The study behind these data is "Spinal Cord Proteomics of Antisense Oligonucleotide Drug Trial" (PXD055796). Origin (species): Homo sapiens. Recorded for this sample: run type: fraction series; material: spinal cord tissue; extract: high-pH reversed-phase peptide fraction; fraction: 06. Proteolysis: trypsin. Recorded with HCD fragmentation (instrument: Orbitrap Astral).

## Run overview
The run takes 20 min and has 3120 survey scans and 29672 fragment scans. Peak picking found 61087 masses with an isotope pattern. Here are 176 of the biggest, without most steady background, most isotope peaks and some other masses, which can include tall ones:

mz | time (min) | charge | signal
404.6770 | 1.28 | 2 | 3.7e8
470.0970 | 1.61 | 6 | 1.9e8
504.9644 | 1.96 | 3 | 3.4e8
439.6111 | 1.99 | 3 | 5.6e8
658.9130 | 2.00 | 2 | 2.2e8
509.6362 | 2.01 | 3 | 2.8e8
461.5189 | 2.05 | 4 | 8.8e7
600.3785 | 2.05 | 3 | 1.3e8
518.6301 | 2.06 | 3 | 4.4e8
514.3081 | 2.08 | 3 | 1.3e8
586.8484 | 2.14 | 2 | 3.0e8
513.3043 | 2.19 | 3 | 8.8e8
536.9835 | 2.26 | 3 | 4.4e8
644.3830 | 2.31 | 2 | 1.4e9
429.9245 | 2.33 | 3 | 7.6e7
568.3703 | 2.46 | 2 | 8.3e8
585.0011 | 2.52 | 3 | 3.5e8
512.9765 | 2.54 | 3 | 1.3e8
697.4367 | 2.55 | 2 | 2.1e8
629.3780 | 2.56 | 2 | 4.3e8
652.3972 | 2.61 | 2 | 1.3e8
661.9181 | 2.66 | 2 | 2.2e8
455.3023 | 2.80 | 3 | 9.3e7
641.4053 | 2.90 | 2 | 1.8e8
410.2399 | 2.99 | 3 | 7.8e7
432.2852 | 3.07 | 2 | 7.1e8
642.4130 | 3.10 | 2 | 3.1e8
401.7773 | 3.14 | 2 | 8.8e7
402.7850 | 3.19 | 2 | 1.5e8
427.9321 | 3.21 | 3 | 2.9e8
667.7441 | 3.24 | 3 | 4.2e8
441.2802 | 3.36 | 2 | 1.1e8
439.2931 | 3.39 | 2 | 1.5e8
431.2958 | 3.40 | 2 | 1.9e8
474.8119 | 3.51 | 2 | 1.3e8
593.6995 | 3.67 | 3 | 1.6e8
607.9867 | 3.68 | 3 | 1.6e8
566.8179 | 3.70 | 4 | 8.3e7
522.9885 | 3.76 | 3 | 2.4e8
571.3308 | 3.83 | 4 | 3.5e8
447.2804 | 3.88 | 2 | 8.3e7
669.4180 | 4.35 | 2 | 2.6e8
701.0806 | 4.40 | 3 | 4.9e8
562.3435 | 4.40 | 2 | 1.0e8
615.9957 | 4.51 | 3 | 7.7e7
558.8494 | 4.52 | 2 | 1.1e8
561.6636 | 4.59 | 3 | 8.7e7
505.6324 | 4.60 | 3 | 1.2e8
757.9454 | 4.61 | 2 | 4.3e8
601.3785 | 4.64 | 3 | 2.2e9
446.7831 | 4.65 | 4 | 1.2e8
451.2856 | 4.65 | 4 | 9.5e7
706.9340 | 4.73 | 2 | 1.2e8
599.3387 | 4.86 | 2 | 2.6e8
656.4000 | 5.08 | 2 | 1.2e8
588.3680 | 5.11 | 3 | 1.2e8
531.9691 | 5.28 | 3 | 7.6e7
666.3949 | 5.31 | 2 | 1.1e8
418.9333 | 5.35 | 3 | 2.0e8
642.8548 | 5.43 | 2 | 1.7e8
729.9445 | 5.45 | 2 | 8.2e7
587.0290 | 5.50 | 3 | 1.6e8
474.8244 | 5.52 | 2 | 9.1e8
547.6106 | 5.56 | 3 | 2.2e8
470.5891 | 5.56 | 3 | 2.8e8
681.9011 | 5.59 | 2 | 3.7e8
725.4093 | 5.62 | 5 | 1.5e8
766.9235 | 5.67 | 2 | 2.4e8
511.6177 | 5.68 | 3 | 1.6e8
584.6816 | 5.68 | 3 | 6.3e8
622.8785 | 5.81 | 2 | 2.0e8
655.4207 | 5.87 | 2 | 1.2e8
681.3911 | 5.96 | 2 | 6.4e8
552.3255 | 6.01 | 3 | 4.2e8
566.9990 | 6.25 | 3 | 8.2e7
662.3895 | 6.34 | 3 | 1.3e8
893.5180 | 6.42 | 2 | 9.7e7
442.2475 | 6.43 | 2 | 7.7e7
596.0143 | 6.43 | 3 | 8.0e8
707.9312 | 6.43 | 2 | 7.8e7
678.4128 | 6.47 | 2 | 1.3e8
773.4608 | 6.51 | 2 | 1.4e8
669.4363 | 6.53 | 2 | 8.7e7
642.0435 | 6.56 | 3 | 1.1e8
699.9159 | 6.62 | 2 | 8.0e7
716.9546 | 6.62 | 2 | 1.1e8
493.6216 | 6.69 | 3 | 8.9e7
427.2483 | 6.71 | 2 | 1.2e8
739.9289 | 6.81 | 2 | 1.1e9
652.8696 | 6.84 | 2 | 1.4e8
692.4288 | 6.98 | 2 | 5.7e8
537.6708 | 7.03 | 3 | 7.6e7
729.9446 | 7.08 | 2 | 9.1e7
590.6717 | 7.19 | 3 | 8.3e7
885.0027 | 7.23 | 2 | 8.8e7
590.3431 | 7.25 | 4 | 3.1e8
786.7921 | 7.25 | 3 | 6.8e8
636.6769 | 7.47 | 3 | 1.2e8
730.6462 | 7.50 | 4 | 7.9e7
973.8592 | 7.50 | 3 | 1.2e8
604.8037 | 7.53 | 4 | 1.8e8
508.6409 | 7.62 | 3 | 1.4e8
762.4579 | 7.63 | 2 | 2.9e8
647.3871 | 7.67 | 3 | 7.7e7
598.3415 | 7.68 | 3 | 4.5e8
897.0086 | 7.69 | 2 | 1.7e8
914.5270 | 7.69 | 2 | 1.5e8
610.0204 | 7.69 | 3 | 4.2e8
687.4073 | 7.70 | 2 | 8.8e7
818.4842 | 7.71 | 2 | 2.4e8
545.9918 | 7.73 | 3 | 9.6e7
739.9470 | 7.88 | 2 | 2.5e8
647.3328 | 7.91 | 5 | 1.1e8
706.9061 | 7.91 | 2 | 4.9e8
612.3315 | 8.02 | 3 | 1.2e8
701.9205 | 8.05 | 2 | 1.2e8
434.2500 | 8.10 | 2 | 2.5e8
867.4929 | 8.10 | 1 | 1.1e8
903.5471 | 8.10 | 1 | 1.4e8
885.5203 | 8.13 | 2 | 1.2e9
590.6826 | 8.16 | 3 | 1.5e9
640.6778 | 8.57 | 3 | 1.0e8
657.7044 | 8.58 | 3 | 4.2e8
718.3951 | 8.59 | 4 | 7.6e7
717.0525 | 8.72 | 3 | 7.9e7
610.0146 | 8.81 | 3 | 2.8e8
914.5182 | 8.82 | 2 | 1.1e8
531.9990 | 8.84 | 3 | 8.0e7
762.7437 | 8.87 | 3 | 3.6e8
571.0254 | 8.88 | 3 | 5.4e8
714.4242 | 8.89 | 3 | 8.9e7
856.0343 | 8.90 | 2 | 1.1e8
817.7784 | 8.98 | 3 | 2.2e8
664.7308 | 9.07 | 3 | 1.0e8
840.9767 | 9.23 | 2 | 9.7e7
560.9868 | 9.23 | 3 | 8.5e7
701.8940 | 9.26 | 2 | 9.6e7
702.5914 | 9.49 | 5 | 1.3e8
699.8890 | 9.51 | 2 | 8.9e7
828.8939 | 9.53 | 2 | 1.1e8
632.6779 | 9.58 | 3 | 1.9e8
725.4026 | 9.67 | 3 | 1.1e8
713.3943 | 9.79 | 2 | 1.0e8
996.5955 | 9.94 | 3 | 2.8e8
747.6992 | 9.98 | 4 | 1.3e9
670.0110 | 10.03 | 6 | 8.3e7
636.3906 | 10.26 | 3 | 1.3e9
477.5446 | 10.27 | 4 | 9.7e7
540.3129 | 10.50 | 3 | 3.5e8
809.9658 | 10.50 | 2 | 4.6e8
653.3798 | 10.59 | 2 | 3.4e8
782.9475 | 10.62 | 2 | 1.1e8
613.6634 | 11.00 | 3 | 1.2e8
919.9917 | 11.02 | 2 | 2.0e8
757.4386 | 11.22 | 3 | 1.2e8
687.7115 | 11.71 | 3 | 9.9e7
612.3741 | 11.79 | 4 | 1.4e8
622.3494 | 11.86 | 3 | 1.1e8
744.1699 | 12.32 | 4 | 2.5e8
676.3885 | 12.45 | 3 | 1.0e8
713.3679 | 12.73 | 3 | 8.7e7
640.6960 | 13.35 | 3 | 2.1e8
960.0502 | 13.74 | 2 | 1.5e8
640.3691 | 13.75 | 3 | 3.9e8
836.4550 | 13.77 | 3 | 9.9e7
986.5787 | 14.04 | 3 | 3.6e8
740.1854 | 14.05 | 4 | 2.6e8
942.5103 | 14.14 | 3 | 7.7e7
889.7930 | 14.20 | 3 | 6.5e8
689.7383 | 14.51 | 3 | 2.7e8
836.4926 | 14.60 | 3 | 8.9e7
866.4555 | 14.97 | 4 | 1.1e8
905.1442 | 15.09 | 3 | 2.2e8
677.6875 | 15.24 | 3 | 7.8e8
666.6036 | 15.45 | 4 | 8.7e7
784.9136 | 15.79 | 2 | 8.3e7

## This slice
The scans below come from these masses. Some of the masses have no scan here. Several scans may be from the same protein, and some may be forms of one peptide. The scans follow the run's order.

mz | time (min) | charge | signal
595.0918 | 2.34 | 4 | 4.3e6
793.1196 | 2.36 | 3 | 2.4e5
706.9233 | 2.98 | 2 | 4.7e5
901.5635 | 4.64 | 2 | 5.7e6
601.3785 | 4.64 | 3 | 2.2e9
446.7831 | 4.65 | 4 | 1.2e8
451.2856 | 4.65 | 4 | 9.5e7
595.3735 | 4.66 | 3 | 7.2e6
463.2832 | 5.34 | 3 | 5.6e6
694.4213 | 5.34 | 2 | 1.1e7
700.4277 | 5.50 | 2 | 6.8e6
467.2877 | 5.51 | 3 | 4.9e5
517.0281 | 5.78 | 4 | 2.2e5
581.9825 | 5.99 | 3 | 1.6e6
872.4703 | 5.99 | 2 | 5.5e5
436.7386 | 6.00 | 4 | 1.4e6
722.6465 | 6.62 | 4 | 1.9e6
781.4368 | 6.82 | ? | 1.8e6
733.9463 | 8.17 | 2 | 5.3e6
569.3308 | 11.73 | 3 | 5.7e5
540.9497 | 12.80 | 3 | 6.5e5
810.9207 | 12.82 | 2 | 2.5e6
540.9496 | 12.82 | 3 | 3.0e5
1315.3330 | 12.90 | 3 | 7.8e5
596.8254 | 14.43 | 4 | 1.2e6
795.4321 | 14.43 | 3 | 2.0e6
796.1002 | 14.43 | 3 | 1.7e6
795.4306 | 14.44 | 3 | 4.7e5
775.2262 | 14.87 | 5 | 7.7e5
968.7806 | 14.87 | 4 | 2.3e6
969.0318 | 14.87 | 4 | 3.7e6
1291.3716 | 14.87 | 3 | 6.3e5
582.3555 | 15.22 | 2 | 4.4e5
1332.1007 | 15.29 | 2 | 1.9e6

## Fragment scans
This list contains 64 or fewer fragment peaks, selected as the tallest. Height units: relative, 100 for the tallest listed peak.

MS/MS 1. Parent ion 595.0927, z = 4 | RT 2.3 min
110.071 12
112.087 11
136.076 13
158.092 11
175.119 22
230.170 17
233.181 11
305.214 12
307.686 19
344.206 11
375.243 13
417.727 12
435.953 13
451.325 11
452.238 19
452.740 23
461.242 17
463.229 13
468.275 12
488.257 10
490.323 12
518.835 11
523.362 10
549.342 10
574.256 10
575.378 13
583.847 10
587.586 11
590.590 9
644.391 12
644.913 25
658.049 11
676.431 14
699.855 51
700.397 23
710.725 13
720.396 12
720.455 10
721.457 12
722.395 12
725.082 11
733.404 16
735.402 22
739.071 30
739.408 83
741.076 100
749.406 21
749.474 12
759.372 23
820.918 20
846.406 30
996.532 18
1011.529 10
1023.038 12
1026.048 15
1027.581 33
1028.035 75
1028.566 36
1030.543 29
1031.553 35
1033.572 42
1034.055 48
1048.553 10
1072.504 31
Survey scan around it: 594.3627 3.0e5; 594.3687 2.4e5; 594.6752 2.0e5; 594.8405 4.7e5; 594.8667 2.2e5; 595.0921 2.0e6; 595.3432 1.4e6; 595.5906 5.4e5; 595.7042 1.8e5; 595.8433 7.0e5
Possible peptides:
- [TMTpro]-K[TMTpro]LEGIRPESPAQGSGSR, 0.99
Marked peaks: {"112.087": "immonium R-NH3", "158.092": "y(1)-NH3", "175.119": "y(1)", "305.214": "intact tag", "435.953": "b(6) 3+", "463.229": "y(5)", "490.323": "b(3) 2+", "518.835": "b(4) 2+", "574.256": "y(6)-NH3", "575.378": "b(5) 2+", "590.590": "prec-H2O 4+", "644.913": "b(6)-NH3 2+", "658.049": "b(13) 3+", "699.855": "y(14) 2+", "759.372": "y(8)", "820.918": "y(16) 2+", "846.406": "y(9)", "1072.504": "y(11)"}

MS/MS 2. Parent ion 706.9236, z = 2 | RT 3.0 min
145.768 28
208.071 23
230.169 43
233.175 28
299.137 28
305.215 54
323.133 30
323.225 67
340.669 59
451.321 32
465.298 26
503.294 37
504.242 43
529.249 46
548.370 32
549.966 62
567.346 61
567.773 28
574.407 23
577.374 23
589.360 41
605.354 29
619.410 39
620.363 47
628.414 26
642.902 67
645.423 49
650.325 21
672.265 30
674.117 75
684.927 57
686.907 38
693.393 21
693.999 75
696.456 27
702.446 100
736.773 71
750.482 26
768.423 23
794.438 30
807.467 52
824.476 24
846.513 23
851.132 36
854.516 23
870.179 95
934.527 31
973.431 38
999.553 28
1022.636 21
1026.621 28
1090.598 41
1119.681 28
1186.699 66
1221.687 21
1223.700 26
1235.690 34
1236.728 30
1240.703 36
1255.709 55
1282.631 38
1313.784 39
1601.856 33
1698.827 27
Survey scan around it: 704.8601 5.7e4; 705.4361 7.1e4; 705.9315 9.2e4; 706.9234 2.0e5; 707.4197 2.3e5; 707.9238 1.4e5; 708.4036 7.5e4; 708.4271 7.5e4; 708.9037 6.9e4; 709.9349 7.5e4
Possible peptides:
- [TMTpro]-YVGSGPPK[TMTpro], 0.75
- anything else, 0.25
Marked peaks: {"305.215": "intact tag", "451.321": "y(1)", "548.370": "y(2)", "567.346": "b(2)", "645.423": "y(3)", "693.393": "b(4)-H2O", "702.446": "y(4)", "768.423": "b(5)", "846.513": "y(6)"}

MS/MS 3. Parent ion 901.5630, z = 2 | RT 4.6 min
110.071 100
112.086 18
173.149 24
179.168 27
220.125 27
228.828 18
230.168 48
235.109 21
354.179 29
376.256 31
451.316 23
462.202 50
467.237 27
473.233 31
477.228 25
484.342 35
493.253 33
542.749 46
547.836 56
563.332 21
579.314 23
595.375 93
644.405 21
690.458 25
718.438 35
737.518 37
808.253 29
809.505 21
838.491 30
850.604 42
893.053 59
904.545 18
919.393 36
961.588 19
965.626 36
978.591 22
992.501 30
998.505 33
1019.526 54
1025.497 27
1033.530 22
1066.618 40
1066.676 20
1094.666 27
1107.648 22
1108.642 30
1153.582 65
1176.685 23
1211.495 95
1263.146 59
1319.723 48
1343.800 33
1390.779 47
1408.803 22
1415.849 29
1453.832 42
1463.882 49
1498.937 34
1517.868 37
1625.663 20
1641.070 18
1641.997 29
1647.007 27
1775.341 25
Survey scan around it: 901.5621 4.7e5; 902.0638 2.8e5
Possible peptides:
- [TMTpro]-K[TMTpro]LDELGSK[TMTpro], 0.95
Marked peaks: {"451.316": "y(1)", "547.836": "b(4) 2+", "595.375": "y(3)", "690.458": "y(4)-H2O", "737.518": "b(1)", "850.604": "b(2)", "893.053": "prec-NH3 2+", "965.626": "b(3)", "1066.676": "a(4)", "1094.666": "b(4)"}

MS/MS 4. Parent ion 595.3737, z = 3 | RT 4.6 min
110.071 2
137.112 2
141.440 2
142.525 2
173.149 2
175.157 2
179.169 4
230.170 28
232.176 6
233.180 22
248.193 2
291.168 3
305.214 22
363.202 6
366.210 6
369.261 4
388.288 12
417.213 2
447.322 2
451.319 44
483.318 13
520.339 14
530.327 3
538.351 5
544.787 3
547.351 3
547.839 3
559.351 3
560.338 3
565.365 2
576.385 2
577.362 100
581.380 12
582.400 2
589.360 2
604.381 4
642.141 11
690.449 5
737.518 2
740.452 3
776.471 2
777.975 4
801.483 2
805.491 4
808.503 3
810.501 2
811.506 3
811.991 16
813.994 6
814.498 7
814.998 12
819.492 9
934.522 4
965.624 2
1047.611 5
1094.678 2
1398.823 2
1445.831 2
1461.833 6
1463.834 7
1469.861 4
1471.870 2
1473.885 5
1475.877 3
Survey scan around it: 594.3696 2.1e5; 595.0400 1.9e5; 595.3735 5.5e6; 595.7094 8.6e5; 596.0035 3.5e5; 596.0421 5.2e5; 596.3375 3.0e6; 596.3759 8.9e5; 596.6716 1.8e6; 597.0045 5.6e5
Relative to scan 3, the neutral mass is about 18.01 Da lighter. Shared peaks include scan 3's b(1), b(3), b(4), b(4) 2+ and y(1). Moved by the same mass: that scan's y(3) to 577.362.
Possible peptides:
- [TMTpro]-K[TMTpro]LDELGS[Dehydrated]K[TMTpro], 0.85
- anything else, 0.15
Marked peaks: {"305.214": "intact tag", "369.261": "b(1) 2+", "451.319": "y(1)", "483.318": "b(3) 2+", "520.339": "y(2)", "547.839": "b(4) 2+", "559.351": "y(3)-H2O", "560.338": "y(3)-NH3", "577.362": "y(3)", "604.381": "b(5) 2+", "690.449": "y(4)", "737.518": "b(1)", "801.483": "y(5)-H2O", "819.492": "y(5)", "934.522": "y(6)", "965.624": "b(3)", "1047.611": "y(7)", "1094.678": "b(4)"}

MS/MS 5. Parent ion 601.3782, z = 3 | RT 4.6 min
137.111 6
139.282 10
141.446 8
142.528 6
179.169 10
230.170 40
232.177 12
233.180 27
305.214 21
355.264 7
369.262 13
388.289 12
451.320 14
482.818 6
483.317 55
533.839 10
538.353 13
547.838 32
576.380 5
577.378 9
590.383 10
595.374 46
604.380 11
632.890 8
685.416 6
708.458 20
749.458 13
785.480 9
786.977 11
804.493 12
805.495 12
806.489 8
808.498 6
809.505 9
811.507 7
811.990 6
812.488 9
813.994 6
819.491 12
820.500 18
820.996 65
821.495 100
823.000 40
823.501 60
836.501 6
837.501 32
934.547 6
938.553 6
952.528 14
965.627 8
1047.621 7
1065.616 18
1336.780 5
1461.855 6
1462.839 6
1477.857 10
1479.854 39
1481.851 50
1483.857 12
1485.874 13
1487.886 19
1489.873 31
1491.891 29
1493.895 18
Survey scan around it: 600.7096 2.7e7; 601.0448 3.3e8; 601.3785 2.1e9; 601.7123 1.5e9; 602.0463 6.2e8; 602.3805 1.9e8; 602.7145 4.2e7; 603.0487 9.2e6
Same neutral mass as scan 3, in a different charge state and at about the same time. The peaks in common include scan 3's b(3), b(4) 2+, y(1) and y(3).
Possible peptides:
- [TMTpro]-K[TMTpro]LDELGSK[TMTpro], 0.99
Marked peaks: {"305.214": "intact tag", "369.262": "b(1) 2+", "451.320": "y(1)", "483.317": "b(3) 2+", "538.353": "y(2)", "547.838": "b(4) 2+", "595.374": "y(3)", "604.380": "b(5) 2+", "632.890": "b(6) 2+", "708.458": "y(4)", "819.491": "y(5)-H2O", "837.501": "y(5)", "952.528": "y(6)", "965.627": "b(3)", "1065.616": "y(7)"}

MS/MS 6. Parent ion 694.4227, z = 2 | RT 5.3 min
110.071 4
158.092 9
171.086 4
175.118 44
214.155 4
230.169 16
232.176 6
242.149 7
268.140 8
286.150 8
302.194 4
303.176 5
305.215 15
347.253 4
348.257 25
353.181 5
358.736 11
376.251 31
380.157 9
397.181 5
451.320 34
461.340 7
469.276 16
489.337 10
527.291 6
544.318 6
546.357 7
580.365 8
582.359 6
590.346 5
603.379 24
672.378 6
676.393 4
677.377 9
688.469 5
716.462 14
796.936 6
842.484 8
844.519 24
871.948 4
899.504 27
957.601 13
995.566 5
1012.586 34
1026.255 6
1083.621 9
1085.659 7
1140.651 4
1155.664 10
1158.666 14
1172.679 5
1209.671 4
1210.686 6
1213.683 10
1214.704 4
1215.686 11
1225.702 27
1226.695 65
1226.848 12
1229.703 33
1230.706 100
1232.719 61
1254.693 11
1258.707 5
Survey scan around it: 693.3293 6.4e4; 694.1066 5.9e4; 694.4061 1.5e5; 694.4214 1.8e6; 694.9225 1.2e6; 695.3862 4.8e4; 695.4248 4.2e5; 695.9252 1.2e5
Possible peptides:
- [TMTpro]-ALGGLQLQQR, 0.99
Marked peaks: {"158.092": "y(1)-NH3", "175.118": "y(1)", "286.150": "y(2)-NH3", "303.176": "y(2)", "305.215": "intact tag", "348.257": "a(1)", "376.251": "b(1)", "461.340": "a(2)", "489.337": "b(2)", "527.291": "y(4)-NH3", "544.318": "y(4)", "546.357": "b(3)", "603.379": "b(4)", "672.378": "y(5)", "688.469": "a(5)", "716.462": "b(5)", "842.484": "y(7)", "844.519": "b(6)", "899.504": "y(8)", "957.601": "b(7)", "995.566": "y(9)-NH3", "1012.586": "y(9)", "1085.659": "b(8)"}

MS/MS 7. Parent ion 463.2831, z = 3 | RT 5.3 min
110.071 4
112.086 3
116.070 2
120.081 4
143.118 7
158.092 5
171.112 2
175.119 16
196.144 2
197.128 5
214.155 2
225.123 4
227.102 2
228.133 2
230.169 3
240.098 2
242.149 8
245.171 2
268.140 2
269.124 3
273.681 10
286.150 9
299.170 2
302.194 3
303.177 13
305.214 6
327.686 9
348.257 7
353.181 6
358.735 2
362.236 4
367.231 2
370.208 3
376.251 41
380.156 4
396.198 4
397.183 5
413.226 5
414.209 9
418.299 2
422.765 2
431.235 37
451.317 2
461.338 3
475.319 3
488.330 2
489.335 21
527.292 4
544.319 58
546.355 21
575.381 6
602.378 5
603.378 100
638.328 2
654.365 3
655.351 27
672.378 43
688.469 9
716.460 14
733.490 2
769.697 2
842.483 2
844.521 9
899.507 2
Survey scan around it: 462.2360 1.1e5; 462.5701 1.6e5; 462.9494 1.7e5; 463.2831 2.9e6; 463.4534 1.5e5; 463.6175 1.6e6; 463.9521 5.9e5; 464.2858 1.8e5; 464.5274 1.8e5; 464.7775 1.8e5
Same neutral mass as scan 6, in a different charge state and at about the same time. Shared peaks include that scan's b(5), b(6), y(1), y(2), y(4), y(5), y(7) and y(8).
Possible peptides:
- [TMTpro]-ALGGLQLQQR, 0.99
Marked peaks: {"112.086": "immonium R-NH3", "143.118": "LG-CO internal", "158.092": "y(1)-NH3", "171.112": "LG internal", "175.119": "y(1)", "214.155": "LQ-CO internal", "228.133": "LGG internal", "242.149": "LQ internal", "286.150": "y(2)-NH3", "299.170": "GLQ internal", "303.177": "y(2)", "305.214": "intact tag", "348.257": "a(1)", "370.208": "QLQ internal", "376.251": "b(1)", "413.226": "y(3)-H2O", "414.209": "y(3)-NH3", "431.235": "y(3)", "461.338": "a(2)", "489.335": "b(2)", "527.292": "y(4)-NH3", "544.319": "y(4)", "546.355": "b(3)", "575.381": "a(4)", "603.378": "b(4)", "655.351": "y(5)-NH3", "672.378": "y(5)", "688.469": "a(5)", "716.460": "b(5)", "842.483": "y(7)", "844.521": "b(6)", "899.507": "y(8)"}

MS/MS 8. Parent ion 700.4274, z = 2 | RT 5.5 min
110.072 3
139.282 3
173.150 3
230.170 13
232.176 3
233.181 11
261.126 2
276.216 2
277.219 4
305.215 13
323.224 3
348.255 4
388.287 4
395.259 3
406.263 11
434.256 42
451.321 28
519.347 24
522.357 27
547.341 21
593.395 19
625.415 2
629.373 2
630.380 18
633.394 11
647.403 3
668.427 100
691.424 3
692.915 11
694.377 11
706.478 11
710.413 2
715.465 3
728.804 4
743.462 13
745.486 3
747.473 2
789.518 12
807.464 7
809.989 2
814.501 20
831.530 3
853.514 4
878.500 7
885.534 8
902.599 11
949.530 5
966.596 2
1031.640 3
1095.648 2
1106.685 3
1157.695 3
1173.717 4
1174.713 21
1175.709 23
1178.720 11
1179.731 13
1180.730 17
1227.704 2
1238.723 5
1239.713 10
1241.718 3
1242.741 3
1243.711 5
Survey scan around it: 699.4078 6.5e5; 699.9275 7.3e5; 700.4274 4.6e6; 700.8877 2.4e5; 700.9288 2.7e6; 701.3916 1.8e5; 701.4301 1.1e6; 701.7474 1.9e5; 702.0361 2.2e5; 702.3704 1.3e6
Possible peptides:
- [TMTpro]-EIM[Oxidation]LAAK[TMTpro], 0.99
Marked peaks: {"305.215": "intact tag", "406.263": "a(1)", "434.256": "b(1)", "451.321": "y(1)", "519.347": "a(2)", "522.357": "y(2)", "547.341": "b(2)", "593.395": "y(3)", "630.380": "b(3)-CH4SO", "668.427": "prec-CH4SO 2+", "691.424": "prec-H2O 2+", "694.377": "b(3)", "706.478": "y(4)", "743.462": "b(4)-CH4SO", "789.518": "y(5)-CH4SO", "807.464": "b(4)", "814.501": "b(5)-CH4SO", "853.514": "y(5)", "878.500": "b(5)", "885.534": "b(6)-CH4SO", "902.599": "y(6)-CH4SO", "949.530": "b(6)", "966.596": "y(6)"}

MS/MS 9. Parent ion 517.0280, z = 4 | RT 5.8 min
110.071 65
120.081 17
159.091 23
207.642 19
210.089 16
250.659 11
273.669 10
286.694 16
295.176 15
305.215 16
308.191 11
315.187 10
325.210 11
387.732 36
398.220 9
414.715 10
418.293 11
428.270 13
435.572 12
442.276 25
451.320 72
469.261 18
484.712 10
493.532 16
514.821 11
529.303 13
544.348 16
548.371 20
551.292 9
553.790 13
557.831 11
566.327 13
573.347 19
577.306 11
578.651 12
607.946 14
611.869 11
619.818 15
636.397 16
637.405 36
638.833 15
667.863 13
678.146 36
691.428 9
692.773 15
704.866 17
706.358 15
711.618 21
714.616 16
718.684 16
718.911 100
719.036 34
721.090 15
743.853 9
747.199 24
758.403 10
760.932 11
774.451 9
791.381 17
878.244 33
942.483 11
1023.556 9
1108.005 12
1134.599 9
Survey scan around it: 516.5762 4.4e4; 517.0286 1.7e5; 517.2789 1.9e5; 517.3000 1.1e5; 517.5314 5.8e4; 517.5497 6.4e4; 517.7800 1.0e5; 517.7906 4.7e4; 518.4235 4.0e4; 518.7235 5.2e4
Possible peptides:
- [TMTpro]-HSQGIN[Deamidated]WYHWK[TMTpro], 0.98
Marked peaks: {"110.071": "immonium H", "159.091": "immonium W", "305.215": "intact tag", "387.732": "y(3) 2+", "442.276": "b(1)", "451.320": "y(1)", "469.261": "y(4) 2+", "529.303": "b(2)", "553.790": "y(5)-NH3 2+", "619.818": "y(6) 2+", "637.405": "y(2)", "704.866": "y(8) 2+", "774.451": "y(3)", "942.483": "b(6)"}

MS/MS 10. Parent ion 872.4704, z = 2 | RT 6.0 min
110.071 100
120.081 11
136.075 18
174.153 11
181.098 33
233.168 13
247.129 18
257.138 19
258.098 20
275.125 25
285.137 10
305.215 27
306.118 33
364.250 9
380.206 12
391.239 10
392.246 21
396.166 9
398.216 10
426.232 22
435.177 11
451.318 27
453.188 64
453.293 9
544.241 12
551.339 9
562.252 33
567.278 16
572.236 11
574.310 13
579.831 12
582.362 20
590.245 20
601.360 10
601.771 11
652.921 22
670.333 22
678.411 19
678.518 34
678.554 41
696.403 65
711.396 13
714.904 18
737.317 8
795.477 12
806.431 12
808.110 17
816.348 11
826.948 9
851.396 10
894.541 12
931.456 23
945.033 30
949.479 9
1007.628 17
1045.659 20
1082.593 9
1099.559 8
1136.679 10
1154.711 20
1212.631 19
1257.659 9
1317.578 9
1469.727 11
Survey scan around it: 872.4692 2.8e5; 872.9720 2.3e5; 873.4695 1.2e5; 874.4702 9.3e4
Possible peptides:
- EWHHFLVVNMK[TMTpro], 0.99
Marked peaks: {"110.071": "immonium H", "120.081": "immonium F", "305.215": "intact tag", "398.216": "HFL internal", "435.177": "b(3)-H2O", "451.318": "y(1)", "453.188": "b(3)", "562.252": "a(4)", "572.236": "b(4)-H2O", "582.362": "y(2)", "590.245": "b(4)", "696.403": "y(3)", "714.904": "y(9) 2+", "737.317": "b(5)", "795.477": "y(4)", "894.541": "y(5)", "931.456": "b(7)-H2O", "949.479": "b(7)", "1007.628": "y(6)", "1154.711": "y(7)"}

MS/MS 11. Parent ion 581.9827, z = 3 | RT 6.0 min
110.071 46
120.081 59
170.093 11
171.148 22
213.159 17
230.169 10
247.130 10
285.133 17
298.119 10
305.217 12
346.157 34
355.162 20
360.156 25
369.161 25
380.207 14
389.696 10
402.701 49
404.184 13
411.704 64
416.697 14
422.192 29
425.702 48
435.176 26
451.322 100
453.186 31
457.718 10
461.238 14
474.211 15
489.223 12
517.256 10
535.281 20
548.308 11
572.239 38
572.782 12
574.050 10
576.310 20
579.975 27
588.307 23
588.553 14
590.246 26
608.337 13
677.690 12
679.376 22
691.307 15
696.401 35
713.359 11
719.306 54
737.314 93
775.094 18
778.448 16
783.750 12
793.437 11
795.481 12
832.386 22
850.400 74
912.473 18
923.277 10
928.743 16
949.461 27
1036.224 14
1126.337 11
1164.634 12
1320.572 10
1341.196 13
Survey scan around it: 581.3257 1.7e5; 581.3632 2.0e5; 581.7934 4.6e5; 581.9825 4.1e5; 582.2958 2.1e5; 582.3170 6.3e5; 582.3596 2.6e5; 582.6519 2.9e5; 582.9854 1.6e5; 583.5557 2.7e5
Same neutral mass as scan 10, at another charge and at about the same time. Shared peaks include that scan's b(3), b(4), b(5), b(7), y(1), y(3) and y(4).
Possible peptides:
- EWHHFLVVNMK[TMTpro], 0.99
Marked peaks: {"110.071": "immonium H", "120.081": "immonium F", "213.159": "LV internal", "285.133": "HF internal", "298.119": "b(2)-H2O", "305.217": "intact tag", "360.156": "b(5)-H2O 2+", "369.161": "b(5) 2+", "416.697": "b(6)-H2O 2+", "422.192": "HHF internal", "425.702": "b(6) 2+", "435.176": "b(3)-H2O", "451.322": "y(1)", "453.186": "b(3)", "535.281": "HHFL internal", "572.239": "b(4)-H2O", "572.782": "b(9)-H2O 2+", "576.310": "prec-NH3 3+", "590.246": "b(4)", "679.376": "y(3)-NH3", "696.401": "y(3)", "719.306": "b(5)-H2O", "737.314": "b(5)", "778.448": "y(4)-NH3", "795.481": "y(4)", "832.386": "b(6)-H2O", "850.400": "b(6)", "949.461": "b(7)"}

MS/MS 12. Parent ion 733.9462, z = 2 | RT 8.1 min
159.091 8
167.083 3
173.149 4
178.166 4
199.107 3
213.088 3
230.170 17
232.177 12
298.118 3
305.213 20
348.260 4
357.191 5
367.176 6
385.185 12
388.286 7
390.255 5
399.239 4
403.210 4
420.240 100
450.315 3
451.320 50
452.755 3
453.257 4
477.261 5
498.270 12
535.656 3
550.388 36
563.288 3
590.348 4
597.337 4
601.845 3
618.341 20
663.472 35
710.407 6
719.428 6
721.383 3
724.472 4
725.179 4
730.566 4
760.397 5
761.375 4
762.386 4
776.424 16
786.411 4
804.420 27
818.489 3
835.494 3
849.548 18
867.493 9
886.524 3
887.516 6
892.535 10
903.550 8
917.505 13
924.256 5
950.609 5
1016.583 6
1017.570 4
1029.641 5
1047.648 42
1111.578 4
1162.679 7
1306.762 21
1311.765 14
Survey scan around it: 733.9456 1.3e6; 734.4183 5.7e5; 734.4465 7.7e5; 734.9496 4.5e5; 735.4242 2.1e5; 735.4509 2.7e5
Possible peptides:
- [TMTpro]-DPTWIVK[TMTpro], 0.99
Marked peaks: {"159.091": "immonium W", "199.107": "PT internal", "305.213": "intact tag", "367.176": "PTW-H2O internal", "385.185": "PTW internal", "399.239": "WIV internal", "420.240": "b(1)", "451.320": "y(1)", "498.270": "PTWI internal", "550.388": "y(2)", "590.348": "a(3)", "597.337": "PTWIV internal", "618.341": "b(3)", "663.472": "y(3)", "776.424": "a(4)", "786.411": "b(4)-H2O", "804.420": "b(4)", "849.548": "y(4)", "917.505": "b(5)", "1029.641": "y(6)-H2O", "1047.648": "y(6)"}

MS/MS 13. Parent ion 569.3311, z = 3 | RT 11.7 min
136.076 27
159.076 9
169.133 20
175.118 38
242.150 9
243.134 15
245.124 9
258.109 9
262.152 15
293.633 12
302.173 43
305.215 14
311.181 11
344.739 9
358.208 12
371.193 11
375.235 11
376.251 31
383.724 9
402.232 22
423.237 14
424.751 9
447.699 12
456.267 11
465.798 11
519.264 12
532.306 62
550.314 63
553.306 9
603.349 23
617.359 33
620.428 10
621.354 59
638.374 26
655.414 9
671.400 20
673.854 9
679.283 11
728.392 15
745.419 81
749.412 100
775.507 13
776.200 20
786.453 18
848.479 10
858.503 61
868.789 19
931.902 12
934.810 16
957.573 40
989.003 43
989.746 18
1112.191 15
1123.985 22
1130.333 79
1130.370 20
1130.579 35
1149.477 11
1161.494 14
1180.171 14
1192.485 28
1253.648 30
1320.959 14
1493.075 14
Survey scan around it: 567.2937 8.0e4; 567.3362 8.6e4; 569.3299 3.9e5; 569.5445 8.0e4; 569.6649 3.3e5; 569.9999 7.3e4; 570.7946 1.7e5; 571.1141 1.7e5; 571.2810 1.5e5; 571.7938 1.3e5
Possible peptides:
- [TMTpro]-ASSAQVLQELLSR, 0.99
Marked peaks: {"159.076": "SA internal", "175.118": "y(1)", "242.150": "LQ internal", "243.134": "EL internal", "245.124": "y(2)-NH3", "258.109": "QE internal", "262.152": "y(2)", "305.215": "intact tag", "358.208": "y(3)-NH3", "371.193": "LQE internal", "375.235": "y(3)", "376.251": "b(1)", "532.306": "b(3)-H2O", "550.314": "b(3)", "603.349": "b(4)-H2O", "617.359": "y(5)", "621.354": "b(4)", "728.392": "y(6)-NH3", "745.419": "y(6)", "749.412": "b(5)", "848.479": "b(6)", "858.503": "y(7)", "957.573": "y(8)"}

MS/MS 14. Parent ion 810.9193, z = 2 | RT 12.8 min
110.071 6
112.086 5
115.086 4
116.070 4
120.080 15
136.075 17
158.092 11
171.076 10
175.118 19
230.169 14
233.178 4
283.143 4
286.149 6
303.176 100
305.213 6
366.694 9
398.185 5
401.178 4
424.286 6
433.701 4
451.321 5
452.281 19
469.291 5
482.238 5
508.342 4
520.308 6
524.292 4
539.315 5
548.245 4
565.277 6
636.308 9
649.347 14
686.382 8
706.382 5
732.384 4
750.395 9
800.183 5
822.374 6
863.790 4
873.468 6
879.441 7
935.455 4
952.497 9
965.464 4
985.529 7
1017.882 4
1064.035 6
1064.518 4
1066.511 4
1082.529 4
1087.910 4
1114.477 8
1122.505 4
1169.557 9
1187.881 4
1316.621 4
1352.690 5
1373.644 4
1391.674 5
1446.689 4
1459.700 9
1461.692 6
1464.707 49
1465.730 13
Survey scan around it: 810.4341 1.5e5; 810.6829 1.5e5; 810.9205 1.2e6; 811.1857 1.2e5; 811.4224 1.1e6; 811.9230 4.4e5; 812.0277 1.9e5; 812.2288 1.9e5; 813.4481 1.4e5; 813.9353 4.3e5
Possible peptides:
- [TMTpro]-FSFLGEAFDGAR, 0.99
Marked peaks: {"112.086": "immonium R-NH3", "120.080": "immonium F", "158.092": "y(1)-NH3", "175.118": "y(1)", "286.149": "y(3)-NH3", "303.176": "y(3)", "305.213": "intact tag", "401.178": "y(4)-NH3", "424.286": "a(1)", "452.281": "b(1)", "539.315": "b(2)", "548.245": "y(5)-NH3", "565.277": "y(5)", "636.308": "y(6)", "686.382": "b(3)", "822.374": "y(8)", "935.455": "y(9)", "985.529": "b(6)", "1064.518": "y(10)-H2O", "1082.529": "y(10)", "1169.557": "y(11)"}

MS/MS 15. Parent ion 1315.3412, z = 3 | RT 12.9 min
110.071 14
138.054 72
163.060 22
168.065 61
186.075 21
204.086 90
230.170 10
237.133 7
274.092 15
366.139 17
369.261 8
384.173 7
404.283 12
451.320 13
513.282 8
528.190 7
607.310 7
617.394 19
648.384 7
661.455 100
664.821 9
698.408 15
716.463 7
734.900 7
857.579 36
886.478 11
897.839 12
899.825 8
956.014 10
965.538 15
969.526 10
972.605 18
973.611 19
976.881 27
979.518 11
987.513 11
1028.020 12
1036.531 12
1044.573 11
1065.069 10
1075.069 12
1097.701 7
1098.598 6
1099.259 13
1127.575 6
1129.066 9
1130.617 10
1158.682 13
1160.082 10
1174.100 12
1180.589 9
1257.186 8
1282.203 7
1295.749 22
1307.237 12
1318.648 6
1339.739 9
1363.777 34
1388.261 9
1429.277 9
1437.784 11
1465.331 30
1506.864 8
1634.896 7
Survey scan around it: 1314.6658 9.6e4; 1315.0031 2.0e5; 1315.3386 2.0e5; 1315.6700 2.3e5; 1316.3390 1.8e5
Possible peptides:
- [TMTpro]-VNVVN[Glycan:HexNAc2Hex5]STLAEVHWDPVPLK[TMTpro] picked at isotope +2, 0.90
Marked peaks: {"110.071": "immonium H", "138.054": "ox HexNAc fragment", "168.065": "ox HexNAc-2H2O", "186.075": "ox HexNAc-H2O", "204.086": "ox HexNAc", "237.133": "VH internal", "366.139": "ox HexHexNAc", "404.283": "b(1)", "451.320": "y(1)", "528.190": "ox Hex2HexNAc", "617.394": "b(3)", "661.455": "y(3)", "716.463": "b(4)", "857.579": "y(5)", "972.605": "y(6)", "973.611": "y(6) M+1", "976.881": "Y1 3+", "1044.573": "Y2 3+", "1098.598": "Y3 3+", "1158.682": "y(7)", "1295.749": "y(8)"}

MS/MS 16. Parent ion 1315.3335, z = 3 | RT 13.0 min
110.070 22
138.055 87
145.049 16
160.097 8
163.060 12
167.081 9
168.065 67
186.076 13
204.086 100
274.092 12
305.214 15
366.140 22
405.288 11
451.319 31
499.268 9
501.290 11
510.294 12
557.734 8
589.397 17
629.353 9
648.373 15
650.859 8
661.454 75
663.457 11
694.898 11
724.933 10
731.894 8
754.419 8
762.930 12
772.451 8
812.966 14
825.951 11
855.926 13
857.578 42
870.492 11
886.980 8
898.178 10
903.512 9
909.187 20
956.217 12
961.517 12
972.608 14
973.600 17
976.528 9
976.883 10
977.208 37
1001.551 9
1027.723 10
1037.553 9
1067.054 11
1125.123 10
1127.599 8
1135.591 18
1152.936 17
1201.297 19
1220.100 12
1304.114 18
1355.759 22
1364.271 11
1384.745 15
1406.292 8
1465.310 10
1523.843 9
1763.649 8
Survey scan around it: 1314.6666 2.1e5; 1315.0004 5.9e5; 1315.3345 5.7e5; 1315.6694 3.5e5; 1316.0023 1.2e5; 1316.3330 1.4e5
Possible peptides:
- [TMTpro]-VNVVN[Glycan:HexNAc2Hex5]STLAEVHWDPVPLK[TMTpro] picked at isotope +2, 0.90
Marked peaks: {"110.070": "immonium H", "138.055": "ox HexNAc fragment", "168.065": "ox HexNAc-2H2O", "186.076": "ox HexNAc-H2O", "204.086": "ox HexNAc", "305.214": "intact tag", "366.140": "ox HexHexNAc", "451.319": "y(1)", "501.290": "b(2)-NH3", "589.397": "a(3)", "648.373": "y(8) 2+", "661.454": "y(3)", "857.578": "y(5)", "909.187": "Y0 3+", "972.608": "y(6)", "976.883": "Y1 3+", "1001.551": "b(7)-NH3", "1523.843": "y(10)"}

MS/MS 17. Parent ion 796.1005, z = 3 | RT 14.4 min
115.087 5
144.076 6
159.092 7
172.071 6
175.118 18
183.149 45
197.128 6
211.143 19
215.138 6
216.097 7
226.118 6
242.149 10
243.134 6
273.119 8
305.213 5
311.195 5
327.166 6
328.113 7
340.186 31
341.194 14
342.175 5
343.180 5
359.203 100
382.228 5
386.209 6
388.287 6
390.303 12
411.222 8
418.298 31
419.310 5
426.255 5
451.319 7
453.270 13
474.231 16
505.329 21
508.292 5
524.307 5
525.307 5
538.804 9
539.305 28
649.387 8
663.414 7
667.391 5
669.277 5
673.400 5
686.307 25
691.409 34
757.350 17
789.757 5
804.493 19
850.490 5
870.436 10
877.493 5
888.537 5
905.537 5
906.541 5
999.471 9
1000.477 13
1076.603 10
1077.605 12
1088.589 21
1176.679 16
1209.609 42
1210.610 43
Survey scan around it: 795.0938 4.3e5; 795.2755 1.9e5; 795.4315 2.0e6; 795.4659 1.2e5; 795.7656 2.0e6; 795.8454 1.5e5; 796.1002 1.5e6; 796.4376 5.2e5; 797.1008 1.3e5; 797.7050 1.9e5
Possible peptides:
- [TMTpro]-ISWLTNGVPIEIAPDDPSR picked at isotope +2, 0.99
Marked peaks: {"144.076": "NG-CO internal", "159.092": "immonium W", "172.071": "NG internal", "175.118": "y(1)", "183.149": "PI-CO internal", "197.128": "VP internal", "211.143": "PI internal", "215.138": "LT internal", "216.097": "TN internal", "243.134": "IE internal", "273.119": "TNG internal", "305.213": "intact tag", "328.113": "PDD internal", "340.186": "PIE internal", "341.194": "y(3)-H2O", "342.175": "y(3)-NH3", "359.203": "y(3)", "390.303": "a(1)", "411.222": "EIAP internal", "418.298": "b(1)", "453.270": "PIEI internal", "474.231": "y(4)", "505.329": "b(2)", "524.307": "PIEIA internal", "525.307": "PIEIA internal M+1", "663.414": "a(3)", "669.277": "y(6)-NH3", "673.400": "b(3)-H2O", "686.307": "y(6)", "691.409": "b(3)", "757.350": "y(7)", "789.757": "prec-NH3 3+", "804.493": "b(4)", "870.436": "y(8)", "905.537": "b(5)", "906.541": "b(5) M+1", "999.471": "y(9)", "1000.477": "y(9) M+1", "1076.603": "b(7)", "1077.605": "b(7) M+1", "1209.609": "y(11)", "1210.610": "y(11) M+1"}

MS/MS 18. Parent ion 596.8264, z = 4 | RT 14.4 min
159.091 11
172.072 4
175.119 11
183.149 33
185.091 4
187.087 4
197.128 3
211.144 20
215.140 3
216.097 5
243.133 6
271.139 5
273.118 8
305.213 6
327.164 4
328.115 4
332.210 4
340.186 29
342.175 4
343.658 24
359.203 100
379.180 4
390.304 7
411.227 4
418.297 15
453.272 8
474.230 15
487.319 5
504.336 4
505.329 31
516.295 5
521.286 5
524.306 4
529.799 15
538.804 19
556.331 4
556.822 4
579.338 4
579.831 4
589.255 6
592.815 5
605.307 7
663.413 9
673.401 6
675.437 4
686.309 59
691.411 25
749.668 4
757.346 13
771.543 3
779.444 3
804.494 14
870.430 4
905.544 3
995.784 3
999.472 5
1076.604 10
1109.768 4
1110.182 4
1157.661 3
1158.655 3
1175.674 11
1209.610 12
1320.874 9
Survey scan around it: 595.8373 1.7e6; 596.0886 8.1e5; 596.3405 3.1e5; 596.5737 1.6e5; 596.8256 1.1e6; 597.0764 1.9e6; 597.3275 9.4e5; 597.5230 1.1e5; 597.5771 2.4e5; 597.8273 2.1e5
Possible peptides:
- [TMTpro]-ISWLTNGVPIEIAPDDPSR, 0.99
Marked peaks: {"159.091": "immonium W", "172.072": "NG internal", "175.119": "y(1)", "183.149": "PI-CO internal", "185.091": "PS internal", "197.128": "VP internal", "211.144": "PI internal", "215.140": "LT internal", "216.097": "TN internal", "243.133": "IE internal", "271.139": "NGV internal", "273.118": "TNG internal", "305.213": "intact tag", "328.115": "PDD internal", "340.186": "PIE internal", "342.175": "y(3)-NH3", "343.658": "y(6) 2+", "359.203": "y(3)", "379.180": "y(7) 2+", "390.304": "a(1)", "418.297": "b(1)", "453.272": "PIEI internal", "474.230": "y(4)", "487.319": "b(2)-H2O", "505.329": "b(2)", "524.306": "PIEIA internal", "589.255": "y(5)", "605.307": "y(11) 2+", "663.413": "a(3)", "673.401": "b(3)-H2O", "686.309": "y(6)", "691.411": "b(3)", "757.346": "y(7)", "804.494": "b(4)", "870.430": "y(8)", "905.544": "b(5)", "999.472": "y(9)", "1076.604": "b(7)", "1157.661": "b(8)-H2O", "1158.655": "b(8)-NH3", "1175.674": "b(8)", "1209.610": "y(11)"}

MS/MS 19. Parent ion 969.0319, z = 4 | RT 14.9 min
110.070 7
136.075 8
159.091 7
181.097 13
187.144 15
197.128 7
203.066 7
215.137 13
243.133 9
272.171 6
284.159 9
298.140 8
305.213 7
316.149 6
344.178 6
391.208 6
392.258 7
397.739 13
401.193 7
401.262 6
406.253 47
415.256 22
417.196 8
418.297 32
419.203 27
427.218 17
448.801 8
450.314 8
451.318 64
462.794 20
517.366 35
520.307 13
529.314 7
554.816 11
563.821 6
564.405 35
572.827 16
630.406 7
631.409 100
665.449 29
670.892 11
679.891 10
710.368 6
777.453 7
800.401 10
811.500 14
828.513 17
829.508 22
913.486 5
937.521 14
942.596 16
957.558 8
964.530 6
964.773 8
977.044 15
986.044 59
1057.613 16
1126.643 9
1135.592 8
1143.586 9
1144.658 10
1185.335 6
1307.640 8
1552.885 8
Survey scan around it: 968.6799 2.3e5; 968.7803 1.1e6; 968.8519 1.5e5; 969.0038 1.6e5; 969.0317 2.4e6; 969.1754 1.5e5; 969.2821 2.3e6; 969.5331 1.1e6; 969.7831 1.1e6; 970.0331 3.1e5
Possible peptides:
- [TMTpro]-IVNPTLDSLTLEWDPPSHPNGILTEYTLK[TMTpro] picked at isotope +1, 0.99
Marked peaks: {"110.070": "immonium H", "136.075": "immonium Y", "159.091": "immonium W", "187.144": "TL-CO internal", "197.128": "TL-H2O internal", "203.066": "DS internal", "215.137": "TL internal", "243.133": "LE internal", "298.140": "LDS-H2O internal", "305.213": "intact tag", "316.149": "LDS internal", "344.178": "TLE internal", "415.256": "SLTL internal", "417.196": "TLDS internal", "418.297": "b(1)", "419.203": "PPSH internal", "427.218": "PTLD internal", "451.318": "y(1)", "517.366": "b(2)", "564.405": "y(2)", "631.409": "b(3)", "665.449": "y(3)", "811.500": "b(5)-H2O", "828.513": "y(4)", "829.508": "b(5)", "937.521": "y(14) 2+", "942.596": "b(6)", "957.558": "y(5)", "964.530": "prec-NH3 4+", "964.773": "prec-NH3 4+ M+1", "977.044": "y(15)-H2O 2+", "986.044": "y(15) 2+", "1057.613": "b(7)", "1126.643": "b(8)-H2O", "1144.658": "b(8)", "1552.885": "y(11)"}

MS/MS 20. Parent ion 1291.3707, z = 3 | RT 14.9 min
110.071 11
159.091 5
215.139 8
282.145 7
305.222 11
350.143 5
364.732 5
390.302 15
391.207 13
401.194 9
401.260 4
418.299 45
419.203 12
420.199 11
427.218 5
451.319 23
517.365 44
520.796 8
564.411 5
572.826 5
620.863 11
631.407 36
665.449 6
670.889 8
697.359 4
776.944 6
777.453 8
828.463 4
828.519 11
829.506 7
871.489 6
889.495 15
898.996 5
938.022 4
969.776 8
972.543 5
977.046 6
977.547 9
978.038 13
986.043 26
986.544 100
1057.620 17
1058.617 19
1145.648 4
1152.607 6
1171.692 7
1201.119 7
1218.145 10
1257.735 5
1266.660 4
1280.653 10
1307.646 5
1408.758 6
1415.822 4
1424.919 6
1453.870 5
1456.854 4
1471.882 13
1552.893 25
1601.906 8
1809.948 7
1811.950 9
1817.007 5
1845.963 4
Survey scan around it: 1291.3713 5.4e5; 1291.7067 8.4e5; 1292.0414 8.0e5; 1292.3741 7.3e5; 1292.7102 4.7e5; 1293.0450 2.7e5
Possible peptides:
- [TMTpro]-IVNPTLDSLTLEWDPPSHPNGILTEYTLK[TMTpro], 0.99
Marked peaks: {"110.071": "immonium H", "159.091": "immonium W", "215.139": "TL internal", "282.145": "PPS internal", "390.302": "a(1)", "418.299": "b(1)", "419.203": "PPSH internal", "427.218": "PTLD internal", "451.319": "y(1)", "517.365": "b(2)", "520.796": "y(6)-H2O 2+", "564.411": "y(2)", "631.407": "b(3)", "665.449": "y(3)", "776.944": "y(11) 2+", "828.519": "y(4)", "829.506": "b(5)", "977.046": "y(15)-H2O 2+", "977.547": "y(15)-NH3 2+", "986.043": "y(15) 2+", "1057.620": "b(7)", "1058.617": "y(6)", "1171.692": "y(7)", "1201.119": "y(18) 2+", "1257.735": "b(9)", "1453.870": "b(11)-H2O", "1471.882": "b(11)", "1552.893": "y(11)"}

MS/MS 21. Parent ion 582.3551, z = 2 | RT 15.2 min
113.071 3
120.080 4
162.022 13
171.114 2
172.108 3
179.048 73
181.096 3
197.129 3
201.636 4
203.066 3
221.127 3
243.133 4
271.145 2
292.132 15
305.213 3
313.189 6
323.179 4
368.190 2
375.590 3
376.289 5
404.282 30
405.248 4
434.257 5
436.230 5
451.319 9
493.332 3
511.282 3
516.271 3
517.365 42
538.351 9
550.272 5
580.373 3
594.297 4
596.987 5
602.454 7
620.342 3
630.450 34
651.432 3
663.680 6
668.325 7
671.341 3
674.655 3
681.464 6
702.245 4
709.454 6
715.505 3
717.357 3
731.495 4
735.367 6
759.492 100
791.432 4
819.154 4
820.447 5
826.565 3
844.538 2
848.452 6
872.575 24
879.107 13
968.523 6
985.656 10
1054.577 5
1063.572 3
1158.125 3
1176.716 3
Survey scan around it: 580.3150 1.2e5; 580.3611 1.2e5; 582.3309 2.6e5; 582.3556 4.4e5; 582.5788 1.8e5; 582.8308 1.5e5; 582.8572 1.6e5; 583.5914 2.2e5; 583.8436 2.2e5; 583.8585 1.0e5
Possible peptides:
- [TMTpro]-VLIEILC[Carbamidomethyl], 0.99
Marked peaks: {"179.048": "y(1)", "243.133": "IE internal", "292.132": "y(2)", "305.213": "intact tag", "376.289": "a(1)", "404.282": "b(1)", "517.365": "b(2)", "602.454": "a(3)", "630.450": "b(3)", "731.495": "a(4)", "759.492": "b(4)", "872.575": "b(5)", "985.656": "b(6)"}

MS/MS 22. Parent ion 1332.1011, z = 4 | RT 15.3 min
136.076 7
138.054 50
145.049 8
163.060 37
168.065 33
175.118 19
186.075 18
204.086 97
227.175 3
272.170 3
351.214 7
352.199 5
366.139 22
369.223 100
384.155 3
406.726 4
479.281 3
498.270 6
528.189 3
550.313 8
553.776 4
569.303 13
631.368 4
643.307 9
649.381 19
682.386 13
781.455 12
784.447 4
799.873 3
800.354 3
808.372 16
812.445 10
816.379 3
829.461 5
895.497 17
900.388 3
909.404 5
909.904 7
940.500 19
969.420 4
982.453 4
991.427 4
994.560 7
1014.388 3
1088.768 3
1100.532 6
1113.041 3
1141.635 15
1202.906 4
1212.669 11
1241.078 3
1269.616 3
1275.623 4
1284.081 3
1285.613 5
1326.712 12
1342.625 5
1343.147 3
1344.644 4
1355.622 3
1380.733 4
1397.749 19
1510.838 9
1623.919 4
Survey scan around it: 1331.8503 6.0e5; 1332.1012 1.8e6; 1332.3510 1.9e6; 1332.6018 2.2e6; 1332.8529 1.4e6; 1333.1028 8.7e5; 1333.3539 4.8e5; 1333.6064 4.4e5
Possible peptides:
- [TMTpro]-SSAVYQC[Carbamidomethyl]N[Glycan:HexNAc2Hex8]ASNEYGYLLANAFVNVLAEPPR picked at isotope +1, 0.90
Marked peaks: {"136.076": "immonium Y", "138.054": "ox HexNAc fragment", "168.065": "ox HexNAc-2H2O", "175.118": "y(1)", "186.075": "ox HexNAc-H2O", "204.086": "ox HexNAc", "227.175": "LL internal", "272.170": "y(2)", "351.214": "y(3)-H2O", "352.199": "y(3)-NH3", "366.139": "ox HexHexNAc", "369.223": "y(3)", "384.155": "YGY internal", "479.281": "b(2)", "498.270": "y(4)", "528.189": "ox Hex2HexNAc", "550.313": "b(3)", "569.303": "y(5)", "631.368": "b(4)-H2O", "649.381": "b(4)", "682.386": "y(6)", "781.455": "y(7)", "784.447": "a(5)", "812.445": "b(5)", "895.497": "y(8)", "940.500": "b(6)", "994.560": "y(9)", "1088.768": "Y4 4+", "1100.532": "b(7)", "1141.635": "y(10)", "1212.669": "y(11)", "1275.623": "Y1 3+", "1285.613": "b(9)", "1326.712": "y(12)", "1355.622": "b(10)-NH3", "1380.733": "y(13)-NH3", "1397.749": "y(13)", "1510.838": "y(14)", "1623.919": "y(15)"}

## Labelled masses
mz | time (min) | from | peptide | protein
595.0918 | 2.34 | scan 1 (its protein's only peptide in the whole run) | [TMTpro]-K[TMTpro]LEGIRPESPAQGSGSR | PALD1 (rests on one peptide)
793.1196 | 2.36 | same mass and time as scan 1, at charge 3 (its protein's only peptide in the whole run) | [TMTpro]-K[TMTpro]LEGIRPESPAQGSGSR | PALD1 (rests on one peptide)
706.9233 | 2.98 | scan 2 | [TMTpro]-YVGSGPPK[TMTpro] (uncertain) | PEBP1, if the peptide is right
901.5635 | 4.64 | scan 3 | [TMTpro]-K[TMTpro]LDELGSK[TMTpro] | CLDN11
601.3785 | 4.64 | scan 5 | [TMTpro]-K[TMTpro]LDELGSK[TMTpro] | CLDN11
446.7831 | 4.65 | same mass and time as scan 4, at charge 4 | [TMTpro]-K[TMTpro]LDELGS[Dehydrated]K[TMTpro] | CLDN11
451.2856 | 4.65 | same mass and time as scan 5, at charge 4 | [TMTpro]-K[TMTpro]LDELGSK[TMTpro] | CLDN11
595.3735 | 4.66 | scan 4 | [TMTpro]-K[TMTpro]LDELGS[Dehydrated]K[TMTpro] | CLDN11
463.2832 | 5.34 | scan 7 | [TMTpro]-ALGGLQLQQR | TNR
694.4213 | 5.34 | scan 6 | [TMTpro]-ALGGLQLQQR | TNR
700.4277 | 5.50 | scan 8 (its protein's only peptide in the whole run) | [TMTpro]-EIM[Oxidation]LAAK[TMTpro] | COX5B (rests on one peptide)
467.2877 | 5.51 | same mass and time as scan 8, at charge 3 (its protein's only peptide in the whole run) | [TMTpro]-EIM[Oxidation]LAAK[TMTpro] | COX5B (rests on one peptide)
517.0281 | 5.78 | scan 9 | [TMTpro]-HSQGIN[Deamidated]WYHWK[TMTpro] | TNR
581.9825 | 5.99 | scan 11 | EWHHFLVVNMK[TMTpro] | PEBP1
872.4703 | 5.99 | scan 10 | EWHHFLVVNMK[TMTpro] | PEBP1
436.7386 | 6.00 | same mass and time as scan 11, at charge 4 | EWHHFLVVNMK[TMTpro] | PEBP1
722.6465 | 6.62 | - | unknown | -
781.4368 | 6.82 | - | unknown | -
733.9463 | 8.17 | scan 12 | [TMTpro]-DPTWIVK[TMTpro] | NRCAM
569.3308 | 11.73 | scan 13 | [TMTpro]-ASSAQVLQELLSR | TNR
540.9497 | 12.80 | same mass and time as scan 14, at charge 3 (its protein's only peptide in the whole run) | [TMTpro]-FSFLGEAFDGAR | SAA1 (or a close relative) (rests on one peptide)
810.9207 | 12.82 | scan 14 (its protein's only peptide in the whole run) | [TMTpro]-FSFLGEAFDGAR | SAA1 (or a close relative) (rests on one peptide)
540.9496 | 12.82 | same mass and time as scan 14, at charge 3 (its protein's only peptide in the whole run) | [TMTpro]-FSFLGEAFDGAR | SAA1 (or a close relative) (rests on one peptide)
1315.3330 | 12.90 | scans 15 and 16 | [TMTpro]-VNVVN[Glycan:HexNAc2Hex5]STLAEVHWDPVPLK[TMTpro] picked at isotope +2 | NRCAM
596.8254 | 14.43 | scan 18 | [TMTpro]-ISWLTNGVPIEIAPDDPSR | NRCAM
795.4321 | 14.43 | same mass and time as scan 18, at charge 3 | [TMTpro]-ISWLTNGVPIEIAPDDPSR | NRCAM
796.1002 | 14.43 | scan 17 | [TMTpro]-ISWLTNGVPIEIAPDDPSR picked at isotope +2 | NRCAM
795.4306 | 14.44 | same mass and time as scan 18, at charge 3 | [TMTpro]-ISWLTNGVPIEIAPDDPSR | NRCAM
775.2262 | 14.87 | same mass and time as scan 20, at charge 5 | [TMTpro]-IVNPTLDSLTLEWDPPSHPNGILTEYTLK[TMTpro] | NRCAM
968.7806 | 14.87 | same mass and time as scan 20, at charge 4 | [TMTpro]-IVNPTLDSLTLEWDPPSHPNGILTEYTLK[TMTpro] | NRCAM
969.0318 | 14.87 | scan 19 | [TMTpro]-IVNPTLDSLTLEWDPPSHPNGILTEYTLK[TMTpro] picked at isotope +1 | NRCAM
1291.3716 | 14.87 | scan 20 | [TMTpro]-IVNPTLDSLTLEWDPPSHPNGILTEYTLK[TMTpro] | NRCAM
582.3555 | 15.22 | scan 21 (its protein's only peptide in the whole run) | [TMTpro]-VLIEILC[Carbamidomethyl] | ANXA7 (rests on one peptide)
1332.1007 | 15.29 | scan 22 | [TMTpro]-SSAVYQC[Carbamidomethyl]N[Glycan:HexNAc2Hex8]ASNEYGYLLANAFVNVLAEPPR picked at isotope +1 | NRCAM

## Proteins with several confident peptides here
- Scans 6, 7, 9 and 13: 3 peptides of Tenascin-R (TNR, Q92752). These scans cover residues 128-140, 363-372 and 1317-1327 of its 1358 residues.
- Scans 12, 15, 16, 17, 18, 19, 20 and 22: 5 peptides of Neuronal cell adhesion molecule (NRCAM, Q92823). These scans cover residues 392-410, 426-455, 544-550, 854-872 and 960-988 of its 1304 residues.